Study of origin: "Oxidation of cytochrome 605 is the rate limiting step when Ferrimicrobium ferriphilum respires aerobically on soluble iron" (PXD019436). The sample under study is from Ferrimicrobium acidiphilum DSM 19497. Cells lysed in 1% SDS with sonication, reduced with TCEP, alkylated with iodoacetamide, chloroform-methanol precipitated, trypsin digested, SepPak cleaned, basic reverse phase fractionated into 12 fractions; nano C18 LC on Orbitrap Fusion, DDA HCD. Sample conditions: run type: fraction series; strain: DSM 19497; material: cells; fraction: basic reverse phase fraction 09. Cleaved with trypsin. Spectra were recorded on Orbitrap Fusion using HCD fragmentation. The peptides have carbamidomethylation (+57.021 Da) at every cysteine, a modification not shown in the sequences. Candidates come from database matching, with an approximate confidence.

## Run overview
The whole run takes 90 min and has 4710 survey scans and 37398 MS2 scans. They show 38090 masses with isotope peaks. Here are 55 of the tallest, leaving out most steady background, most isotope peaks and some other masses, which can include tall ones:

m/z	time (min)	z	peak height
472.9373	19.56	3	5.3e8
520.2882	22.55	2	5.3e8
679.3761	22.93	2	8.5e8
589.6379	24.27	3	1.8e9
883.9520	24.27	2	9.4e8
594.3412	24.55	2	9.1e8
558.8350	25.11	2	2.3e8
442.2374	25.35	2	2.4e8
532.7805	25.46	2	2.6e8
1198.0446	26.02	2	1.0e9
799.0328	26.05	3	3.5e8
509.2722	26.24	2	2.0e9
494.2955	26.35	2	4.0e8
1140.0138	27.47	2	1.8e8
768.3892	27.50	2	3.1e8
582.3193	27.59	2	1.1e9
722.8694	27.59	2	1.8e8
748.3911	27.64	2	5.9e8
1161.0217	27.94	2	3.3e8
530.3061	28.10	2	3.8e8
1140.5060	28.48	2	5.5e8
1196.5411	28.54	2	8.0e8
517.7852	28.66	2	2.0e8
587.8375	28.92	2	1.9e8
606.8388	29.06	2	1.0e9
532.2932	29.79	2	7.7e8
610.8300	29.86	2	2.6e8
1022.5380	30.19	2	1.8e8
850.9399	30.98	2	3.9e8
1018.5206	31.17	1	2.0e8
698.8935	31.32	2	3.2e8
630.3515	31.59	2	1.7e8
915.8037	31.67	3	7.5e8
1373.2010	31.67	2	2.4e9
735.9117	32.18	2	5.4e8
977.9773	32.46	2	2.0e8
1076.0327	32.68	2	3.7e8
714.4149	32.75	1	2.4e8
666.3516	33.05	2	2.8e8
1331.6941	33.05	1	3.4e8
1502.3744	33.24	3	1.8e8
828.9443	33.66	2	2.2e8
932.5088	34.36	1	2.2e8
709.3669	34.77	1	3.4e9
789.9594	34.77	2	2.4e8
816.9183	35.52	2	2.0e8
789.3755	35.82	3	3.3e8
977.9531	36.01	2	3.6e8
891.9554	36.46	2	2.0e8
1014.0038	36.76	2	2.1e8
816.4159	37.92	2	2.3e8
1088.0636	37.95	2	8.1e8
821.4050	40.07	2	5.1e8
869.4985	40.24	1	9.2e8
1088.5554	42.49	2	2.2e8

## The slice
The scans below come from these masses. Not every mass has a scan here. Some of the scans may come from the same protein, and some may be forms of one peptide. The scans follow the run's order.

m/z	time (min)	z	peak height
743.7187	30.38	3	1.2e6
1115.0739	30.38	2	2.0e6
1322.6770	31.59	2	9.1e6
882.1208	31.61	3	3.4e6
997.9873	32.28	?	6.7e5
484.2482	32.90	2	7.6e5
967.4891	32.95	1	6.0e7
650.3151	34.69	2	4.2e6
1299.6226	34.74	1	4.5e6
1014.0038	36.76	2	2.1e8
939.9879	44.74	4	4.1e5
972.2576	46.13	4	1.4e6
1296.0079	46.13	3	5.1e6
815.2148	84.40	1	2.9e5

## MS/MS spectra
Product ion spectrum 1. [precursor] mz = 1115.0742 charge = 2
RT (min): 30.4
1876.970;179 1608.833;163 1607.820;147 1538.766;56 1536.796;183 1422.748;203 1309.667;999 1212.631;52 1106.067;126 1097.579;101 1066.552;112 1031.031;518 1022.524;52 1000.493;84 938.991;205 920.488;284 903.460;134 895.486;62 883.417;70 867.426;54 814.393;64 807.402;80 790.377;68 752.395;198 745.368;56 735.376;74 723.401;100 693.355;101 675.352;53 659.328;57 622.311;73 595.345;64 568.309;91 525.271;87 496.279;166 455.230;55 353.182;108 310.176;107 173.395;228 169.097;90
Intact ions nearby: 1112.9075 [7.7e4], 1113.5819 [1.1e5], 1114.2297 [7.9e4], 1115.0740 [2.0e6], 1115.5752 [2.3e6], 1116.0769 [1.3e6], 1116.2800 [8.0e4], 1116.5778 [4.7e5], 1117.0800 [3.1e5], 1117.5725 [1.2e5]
Fragment matches: b_2 at 169.097 | y_2 at 310.176 | b_4 at 353.182 | y_4 at 496.279 | int PSPTAA at 525.271 | int PTAANL at 568.309 | y_5 at 595.345 | b_7 at 622.311 | b_8-H2O at 675.352 | b_8 at 693.355 | y_7 at 723.401 | b_9-NH3 at 790.377 | b_9 at 807.402 | y_9 at 895.486 | b_10-NH3 at 903.460 | b_10 at 920.488 | y_19++ at 938.991 | b_11-NH3 at 1000.493 | y_21-NH3++ at 1022.524 | y_21++ at 1031.031 | y_22++ at 1066.552 | y_11 at 1097.579 | precursor-H2O++ at 1106.067 | y_12 at 1212.631 | y_13 at 1309.667 | y_14 at 1422.748 | y_15 at 1536.796 | y_16 at 1607.820 | y_16 13C at 1608.833 | y_19 at 1876.970
First choice: PAPSPTAANLPDTTTAGAVSVYK
P(correct): 99%
Other contenders: -
Source protein: Periplasmic oligopeptide-binding protein (oppA, A0A0D8FXN5)

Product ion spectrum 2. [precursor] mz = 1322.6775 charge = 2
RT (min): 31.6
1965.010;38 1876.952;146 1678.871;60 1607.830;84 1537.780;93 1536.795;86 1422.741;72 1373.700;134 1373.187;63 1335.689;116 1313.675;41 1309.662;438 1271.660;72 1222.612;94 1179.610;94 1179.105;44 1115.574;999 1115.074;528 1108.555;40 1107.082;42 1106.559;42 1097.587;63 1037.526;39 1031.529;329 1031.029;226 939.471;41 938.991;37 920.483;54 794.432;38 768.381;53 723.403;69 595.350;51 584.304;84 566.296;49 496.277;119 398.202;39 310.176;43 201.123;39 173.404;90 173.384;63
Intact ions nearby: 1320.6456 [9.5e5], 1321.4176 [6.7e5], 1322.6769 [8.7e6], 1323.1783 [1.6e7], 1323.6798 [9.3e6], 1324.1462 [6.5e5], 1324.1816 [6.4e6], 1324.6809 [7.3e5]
Compared with scan 1, the neutral mass is about 415.21 Da heavier. The peaks in common include that scan's y_11, y_13, y_14, y_15, y_16, y_19, y_19++ and y_21++. Moved by the same mass: that scan's b_2 to 584.304 (b_6 here), b_4 to 768.381 (b_8 here), b_7 to 1037.526 (b_11 here), b_8 to 1108.555 (b_12 here), b_9 to 1222.612 (b_13 here).
Fragment matches: b_2 at 201.123 | y_2 at 310.176 | b_4-H2O at 398.202 | y_4 at 496.277 | b_6-H2O at 566.296 | b_6 at 584.304 | y_5 at 595.350 | y_7 at 723.403 | b_8 at 768.381 | y_8 at 794.432 | y_19++ at 938.991 | y_21++ at 1031.029 | y_21++ 13C at 1031.529 | b_11 at 1037.526 | y_11 at 1097.587 | y_23-NH3++ at 1106.559 | b_12 at 1108.555 | y_23++ at 1115.074 | y_23++ 13C at 1115.574 | y_24++ at 1179.105 | y_24++ 13C at 1179.610 | b_13 at 1222.612 | y_13 at 1309.662 | precursor-H2O++ at 1313.675 | b_14 at 1335.689 | y_14 at 1422.741 | y_15 at 1536.795 | y_16 at 1607.830 | y_17 at 1678.871 | y_19 at 1876.952
First choice: SLSQPAPSPTAANLPDTTTAGAVSVYK
P(correct): 99%
Other contenders: -
Source protein: Periplasmic oligopeptide-binding protein (oppA, A0A0D8FXN5)

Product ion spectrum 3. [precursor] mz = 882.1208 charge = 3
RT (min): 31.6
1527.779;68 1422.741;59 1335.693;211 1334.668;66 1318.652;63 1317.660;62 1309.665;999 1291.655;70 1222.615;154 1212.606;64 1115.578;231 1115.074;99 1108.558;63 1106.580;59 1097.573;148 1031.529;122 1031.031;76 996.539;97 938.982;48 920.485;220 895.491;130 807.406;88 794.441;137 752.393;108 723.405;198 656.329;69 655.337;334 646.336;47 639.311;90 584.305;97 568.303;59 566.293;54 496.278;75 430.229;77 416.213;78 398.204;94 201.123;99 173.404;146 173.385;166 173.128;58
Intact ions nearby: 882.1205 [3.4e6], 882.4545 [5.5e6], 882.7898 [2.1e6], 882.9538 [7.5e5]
The same neutral mass as scan 2, in a different charge state and at about the same time. Recurring here: scan 2's y_4, y_7, y_8, y_13, y_14, y_19++, y_21++ and y_23++.
Fragment matches: a_2 at 173.128 | b_2 at 201.123 | b_4-H2O at 398.204 | b_4 at 416.213 | y_4 at 496.278 | b_6-H2O at 566.293 | b_6 at 584.305 | y_13-H2O++ at 646.336 | y_13++ at 655.337 | y_7 at 723.405 | y_8 at 794.441 | y_9 at 895.491 | y_19++ at 938.982 | y_10 at 996.539 | y_21++ at 1031.031 | y_21++ 13C at 1031.529 | b_12 at 1108.558 | y_23++ at 1115.074 | y_23++ 13C at 1115.578 | y_12 at 1212.606 | b_13 at 1222.615 | y_13-H2O at 1291.655 | y_13 at 1309.665 | b_14 at 1335.693 | y_14 at 1422.741
First choice: SLSQPAPSPTAANLPDTTTAGAVSVYK
P(correct): 99%
Other contenders: -
Source protein: Periplasmic oligopeptide-binding protein (oppA, A0A0D8FXN5)

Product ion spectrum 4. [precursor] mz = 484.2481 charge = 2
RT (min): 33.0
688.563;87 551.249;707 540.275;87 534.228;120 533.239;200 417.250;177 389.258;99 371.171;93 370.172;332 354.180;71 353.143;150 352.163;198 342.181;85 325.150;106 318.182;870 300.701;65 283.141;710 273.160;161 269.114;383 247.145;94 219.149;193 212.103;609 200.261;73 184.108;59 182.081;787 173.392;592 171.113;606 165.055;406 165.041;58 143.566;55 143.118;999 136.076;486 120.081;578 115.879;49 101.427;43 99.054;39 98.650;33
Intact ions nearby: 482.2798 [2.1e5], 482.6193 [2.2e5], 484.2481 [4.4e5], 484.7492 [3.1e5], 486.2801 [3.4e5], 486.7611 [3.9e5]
Fragment matches: immonium F at 120.081 | immonium Y at 136.076 | a_2 at 143.118 | b_2 at 171.113 | y_1 at 182.081 | int PN-CO at 184.108 | int PN at 212.103 | int VF-CO at 219.149 | int VF at 247.145 | y_2 at 269.114 | int PNA at 283.141 | b_3 at 318.182 | int PNAS at 370.172 | a_4 at 389.258 | b_4 at 417.250 | y_5-H2O at 533.239 | y_5 at 551.249
First choice: AVFVPNASY
P(correct): 99%
Other contenders: -
Source protein: Periplasmic oligopeptide-binding protein (oppA, A0A0D8FXN5)

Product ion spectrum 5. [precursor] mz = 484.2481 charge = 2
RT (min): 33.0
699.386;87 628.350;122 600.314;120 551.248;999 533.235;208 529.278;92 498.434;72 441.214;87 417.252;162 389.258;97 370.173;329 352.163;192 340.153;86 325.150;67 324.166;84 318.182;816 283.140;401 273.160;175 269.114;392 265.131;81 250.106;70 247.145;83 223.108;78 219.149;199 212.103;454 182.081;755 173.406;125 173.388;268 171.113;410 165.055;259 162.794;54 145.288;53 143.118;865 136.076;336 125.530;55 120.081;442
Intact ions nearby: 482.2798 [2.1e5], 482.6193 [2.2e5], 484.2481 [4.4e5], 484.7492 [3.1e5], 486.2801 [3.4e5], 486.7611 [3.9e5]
Same precursor as scan 4 and at about the same time. The peaks in common include that scan's b_2, b_3, b_4, y_1, y_2 and y_5.
Fragment matches: immonium F at 120.081 | immonium Y at 136.076 | a_2 at 143.118 | b_2 at 171.113 | y_1 at 182.081 | int PN at 212.103 | int VF-CO at 219.149 | int VF at 247.145 | y_2 at 269.114 | int PNA at 283.140 | b_3 at 318.182 | y_3 at 340.153 | int PNAS at 370.173 | a_4 at 389.258 | b_4 at 417.252 | y_5-H2O at 533.235 | y_5 at 551.248 | b_6 at 628.350 | b_7 at 699.386
First choice: AVFVPNASY
P(correct): 99%
Other contenders: -
Source protein: Periplasmic oligopeptide-binding protein (oppA, A0A0D8FXN5)

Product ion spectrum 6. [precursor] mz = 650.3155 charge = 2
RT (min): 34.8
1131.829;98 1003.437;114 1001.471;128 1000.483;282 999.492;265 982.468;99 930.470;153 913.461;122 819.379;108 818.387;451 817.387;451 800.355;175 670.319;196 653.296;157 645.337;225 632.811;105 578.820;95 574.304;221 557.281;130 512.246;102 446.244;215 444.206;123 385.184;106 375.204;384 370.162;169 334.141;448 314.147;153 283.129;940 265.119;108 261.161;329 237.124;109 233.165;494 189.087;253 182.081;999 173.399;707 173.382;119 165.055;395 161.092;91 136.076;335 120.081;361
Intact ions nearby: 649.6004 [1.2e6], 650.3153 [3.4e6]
Fragment matches: immonium F at 120.081 | immonium Y at 136.076 | int ST-CO at 161.092 | y_1 at 182.081 | int ST at 189.087 | a_2 at 233.165 | b_2 at 261.161 | y_2-H2O at 265.119 | y_2 at 283.129 | int NAQ at 314.147 | y_3 at 370.162 | b_3 at 375.204 | int NAQA at 385.184 | b_4 at 446.244 | b_5 at 574.304 | b_6 at 645.337 | b_8-NH3 at 800.355 | b_8 at 817.387 | b_8 13C at 818.387 | b_9 at 930.470 | b_10-H2O at 999.492 | b_10-NH3 at 1000.483
First choice: FLNAQAGDLSTY
P(correct): 99%
Other contenders: -
Source protein: Periplasmic oligopeptide-binding protein (oppA, A0A0D8FXN5)

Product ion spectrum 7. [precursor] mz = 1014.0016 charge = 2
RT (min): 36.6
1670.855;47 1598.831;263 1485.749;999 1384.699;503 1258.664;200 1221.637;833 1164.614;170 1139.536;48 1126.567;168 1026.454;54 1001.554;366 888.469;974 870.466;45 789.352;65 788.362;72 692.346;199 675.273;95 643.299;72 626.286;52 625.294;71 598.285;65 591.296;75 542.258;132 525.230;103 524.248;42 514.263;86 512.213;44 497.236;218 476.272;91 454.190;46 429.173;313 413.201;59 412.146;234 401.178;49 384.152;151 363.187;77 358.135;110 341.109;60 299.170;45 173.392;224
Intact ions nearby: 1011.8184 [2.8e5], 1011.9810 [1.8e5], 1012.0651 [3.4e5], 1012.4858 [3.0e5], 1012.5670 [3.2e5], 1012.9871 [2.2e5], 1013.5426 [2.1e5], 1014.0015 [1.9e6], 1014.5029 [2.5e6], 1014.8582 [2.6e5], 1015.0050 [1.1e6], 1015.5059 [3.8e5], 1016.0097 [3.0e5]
Fragment matches: int NAI at 299.170 | b_4-NH3 at 341.109 | b_4 at 358.135 | y_3 at 363.187 | a_5 at 401.178 | b_5-NH3 at 412.146 | int PVTD at 413.201 | b_5 at 429.173 | y_4 at 476.272 | int YGYL at 497.236 | a_6 at 514.263 | b_6-H2O at 524.248 | b_6-NH3 at 525.230 | b_6 at 542.258 | y_5 at 591.296 | b_7-H2O at 625.294 | b_7 at 643.299 | y_6 at 692.346 | b_8-H2O at 788.362 | y_8 at 888.469 | y_9 at 1001.554 | b_10 at 1026.454 | b_11 at 1139.536 | y_10 at 1164.614 | y_11 at 1221.637 | y_12 at 1384.699 | y_13 at 1485.749 | y_14 at 1598.831
First choice: AGN[Deamidated]NAITYGYLPVTDLSQ[Deamidated]K
P(correct): 75%
Other contenders: AGNN[Deamidated]AITYGYLPVTDLSQ[Deamidated]K (confidence 20%)
Source protein: Periplasmic oligopeptide-binding protein (oppA, A0A0D8FXN5)

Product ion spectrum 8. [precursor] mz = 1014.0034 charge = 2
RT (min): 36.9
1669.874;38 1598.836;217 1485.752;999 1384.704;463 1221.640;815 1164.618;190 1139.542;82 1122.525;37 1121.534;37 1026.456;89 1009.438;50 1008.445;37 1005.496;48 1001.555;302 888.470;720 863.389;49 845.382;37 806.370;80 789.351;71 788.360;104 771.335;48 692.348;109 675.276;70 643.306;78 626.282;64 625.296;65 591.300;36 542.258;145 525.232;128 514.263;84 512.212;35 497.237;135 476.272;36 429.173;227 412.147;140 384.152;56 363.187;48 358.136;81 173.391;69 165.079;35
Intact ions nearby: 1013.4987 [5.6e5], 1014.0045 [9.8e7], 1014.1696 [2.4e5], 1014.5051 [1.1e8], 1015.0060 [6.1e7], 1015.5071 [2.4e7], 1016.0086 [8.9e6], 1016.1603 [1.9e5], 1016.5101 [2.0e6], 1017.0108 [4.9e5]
Fragment matches: b_4 at 358.136 | y_3 at 363.187 | b_5-NH3 at 412.147 | b_5 at 429.173 | y_4 at 476.272 | int YGYL at 497.237 | a_6 at 514.263 | b_6-NH3 at 525.232 | b_6 at 542.258 | y_5 at 591.300 | b_7-H2O at 625.296 | b_7-NH3 at 626.282 | b_7 at 643.306 | y_6 at 692.348 | b_8-H2O at 788.360 | b_8-NH3 at 789.351 | b_8 at 806.370 | b_9-H2O at 845.382 | b_9 at 863.389 | y_8 at 888.470 | y_9 at 1001.555 | precursor-NH3++ at 1005.496 | b_10-H2O at 1008.445 | b_10-NH3 at 1009.438 | b_10 at 1026.456 | b_11-H2O at 1121.534 | b_11 at 1139.542 | y_10 at 1164.618 | y_11 at 1221.640 | y_12 at 1384.704 | y_13 at 1485.752 | y_14 at 1598.836 | y_15 at 1669.874
First choice: AGN[Deamidated]NAITYGYLPVTDLSQ[Deamidated]K
P(correct): 80%
Other contenders: AGNN[Deamidated]AITYGYLPVTDLSQ[Deamidated]K (confidence 15%)
Source protein: Periplasmic oligopeptide-binding protein (oppA, A0A0D8FXN5)

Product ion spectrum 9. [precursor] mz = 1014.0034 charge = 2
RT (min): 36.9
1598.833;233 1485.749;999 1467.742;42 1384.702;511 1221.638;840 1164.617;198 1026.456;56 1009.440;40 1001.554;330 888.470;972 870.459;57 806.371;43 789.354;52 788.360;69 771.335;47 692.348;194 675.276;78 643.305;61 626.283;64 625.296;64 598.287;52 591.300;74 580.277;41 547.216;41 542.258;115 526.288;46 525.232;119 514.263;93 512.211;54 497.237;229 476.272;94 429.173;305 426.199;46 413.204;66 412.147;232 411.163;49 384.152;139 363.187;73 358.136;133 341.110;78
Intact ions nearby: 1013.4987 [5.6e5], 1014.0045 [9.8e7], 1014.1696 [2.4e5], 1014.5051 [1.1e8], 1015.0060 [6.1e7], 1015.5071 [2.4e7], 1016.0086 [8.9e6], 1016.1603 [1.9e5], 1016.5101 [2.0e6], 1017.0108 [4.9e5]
Fragment matches: b_4-NH3 at 341.110 | b_4 at 358.136 | y_3 at 363.187 | b_5-H2O at 411.163 | b_5-NH3 at 412.147 | int PVTD at 413.204 | b_5 at 429.173 | y_4 at 476.272 | int YGYL at 497.237 | a_6 at 514.263 | b_6-NH3 at 525.232 | int PVTDL at 526.288 | b_6 at 542.258 | y_5 at 591.300 | b_7-H2O at 625.296 | b_7-NH3 at 626.283 | b_7 at 643.305 | y_6 at 692.348 | b_8-H2O at 788.360 | b_8 at 806.371 | y_8-H2O at 870.459 | y_8 at 888.470 | y_9 at 1001.554 | b_10 at 1026.456 | y_10 at 1164.617 | y_11 at 1221.638 | y_12 at 1384.702 | y_13-H2O at 1467.742 | y_13 at 1485.749 | y_14 at 1598.833
First choice: AGN[Deamidated]NAITYGYLPVTDLSQ[Deamidated]K
P(correct): 75%
Other contenders: AGNN[Deamidated]AITYGYLPVTDLSQ[Deamidated]K (confidence 20%)
Source protein: Periplasmic oligopeptide-binding protein (oppA, A0A0D8FXN5)

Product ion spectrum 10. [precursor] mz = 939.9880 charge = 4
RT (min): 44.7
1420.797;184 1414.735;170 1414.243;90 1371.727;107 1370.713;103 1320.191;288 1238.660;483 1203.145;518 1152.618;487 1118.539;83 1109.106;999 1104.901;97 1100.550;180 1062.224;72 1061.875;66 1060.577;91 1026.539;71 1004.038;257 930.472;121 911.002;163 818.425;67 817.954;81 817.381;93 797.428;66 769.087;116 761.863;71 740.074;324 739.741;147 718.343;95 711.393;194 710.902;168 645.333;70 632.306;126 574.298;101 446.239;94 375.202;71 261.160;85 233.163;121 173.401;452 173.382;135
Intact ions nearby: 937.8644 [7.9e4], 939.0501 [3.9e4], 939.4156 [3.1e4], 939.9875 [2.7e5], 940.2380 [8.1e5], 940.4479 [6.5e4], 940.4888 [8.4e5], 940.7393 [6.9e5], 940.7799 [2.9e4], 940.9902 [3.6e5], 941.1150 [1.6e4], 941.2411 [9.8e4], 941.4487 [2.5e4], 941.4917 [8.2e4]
Relative to scan 6, this peptide measures about 2457.31 Da heavier. The peaks in common include scan 6's b_2, b_3, b_4, b_5, b_6, b_8 and b_9.
Fragment matches: a_2 at 233.163 | b_2 at 261.160 | b_3 at 375.202 | b_4 at 446.239 | b_5 at 574.298 | b_6 at 645.333 | y_13++ at 710.902 | y_20+++ at 739.741 | y_20+++ 13C at 740.074 | b_8 at 817.381 | y_15++ at 817.954 | y_17++ at 911.002 | b_9 at 930.472 | y_18++ at 1004.038 | y_19++ at 1060.577 | y_30+++ at 1061.875 | b_11-H2O at 1100.550 | y_20++ at 1109.106 | b_11 at 1118.539 | y_21++ at 1152.618 | y_22++ at 1203.145 | y_23++ at 1238.660 | y_24++ at 1320.191 | y_25++ at 1370.713 | y_26++ at 1414.243 | y_26++ 13C at 1414.735 | y_13 at 1420.797
First choice: FLNAQAGDLSTYATSPIWSVVDGPWKLKSFTTAGK
P(correct): 99%
Other contenders: -
Source protein: Periplasmic oligopeptide-binding protein (oppA, A0A0D8FXN5)

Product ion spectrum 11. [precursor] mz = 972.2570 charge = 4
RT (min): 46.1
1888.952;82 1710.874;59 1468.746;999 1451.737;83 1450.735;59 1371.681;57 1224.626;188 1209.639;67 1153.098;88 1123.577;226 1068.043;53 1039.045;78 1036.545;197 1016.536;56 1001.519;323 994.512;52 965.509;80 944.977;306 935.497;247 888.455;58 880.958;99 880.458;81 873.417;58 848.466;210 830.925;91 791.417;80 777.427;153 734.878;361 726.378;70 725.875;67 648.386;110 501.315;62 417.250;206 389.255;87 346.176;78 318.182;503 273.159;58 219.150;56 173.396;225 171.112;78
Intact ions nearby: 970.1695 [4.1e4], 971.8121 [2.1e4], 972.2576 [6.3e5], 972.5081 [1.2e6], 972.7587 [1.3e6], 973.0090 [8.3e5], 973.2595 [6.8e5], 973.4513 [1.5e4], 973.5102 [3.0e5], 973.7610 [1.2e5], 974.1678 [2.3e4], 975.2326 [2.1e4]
Compared with scan 4, the neutral mass is about 2918.52 Da heavier. Recurring here: scan 4's b_2, b_3 and b_4.
Fragment matches: b_2 at 171.112 | b_3 at 318.182 | int PFT at 346.176 | a_4 at 389.255 | b_4 at 417.250 | y_4 at 501.315 | y_5 at 648.386 | y_13-H2O++ at 725.875 | y_13-H2O++ 13C at 726.378 | y_13++ at 734.878 | y_6 at 777.427 | y_14++ at 791.417 | y_7 at 848.466 | y_8 at 935.497 | b_19++ at 965.509 | y_9 at 1036.545 | b_20++ at 1039.045 | y_10 at 1123.577 | b_22++ at 1153.098 | b_23++ at 1209.639 | y_11 at 1224.626 | y_12 at 1371.681 | y_13-H2O at 1450.735 | y_13-H2O 13C at 1451.737 | y_13 at 1468.746 | y_15 at 1710.874
First choice: AVFVPNASYSGPVKPSLSQFVELPFTSTSAEFNVLR
P(correct): 90%
Other contenders: -
Source protein: Periplasmic oligopeptide-binding protein (oppA, A0A0D8FXN5)

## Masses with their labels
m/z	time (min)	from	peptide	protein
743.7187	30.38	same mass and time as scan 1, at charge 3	PAPSPTAANLPDTTTAGAVSVYK	oppA
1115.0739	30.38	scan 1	PAPSPTAANLPDTTTAGAVSVYK	oppA
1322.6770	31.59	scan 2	SLSQPAPSPTAANLPDTTTAGAVSVYK	oppA
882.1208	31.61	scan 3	SLSQPAPSPTAANLPDTTTAGAVSVYK	oppA
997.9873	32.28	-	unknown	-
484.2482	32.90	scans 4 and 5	AVFVPNASY	oppA
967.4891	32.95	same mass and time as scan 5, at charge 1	AVFVPNASY	oppA
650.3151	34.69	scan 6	FLNAQAGDLSTY	oppA
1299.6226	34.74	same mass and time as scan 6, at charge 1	FLNAQAGDLSTY	oppA
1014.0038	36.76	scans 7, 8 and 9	AGN[Deamidated]NAITYGYLPVTDLSQ[Deamidated]K (site uncertain)	oppA
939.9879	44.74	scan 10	FLNAQAGDLSTYATSPIWSVVDGPWKLKSFTTAGK	oppA
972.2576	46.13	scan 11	AVFVPNASYSGPVKPSLSQFVELPFTSTSAEFNVLR	oppA
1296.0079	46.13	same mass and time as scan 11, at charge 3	AVFVPNASYSGPVKPSLSQFVELPFTSTSAEFNVLR	oppA
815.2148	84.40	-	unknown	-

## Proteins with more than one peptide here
- Scans 1, 2, 3, 4, 5, 6, 7, 8, 9, 10 and 11: 7 peptides of Periplasmic oligopeptide-binding protein (oppA, A0A0D8FXN5). These scans cover residues 216-332 of its 626 residues.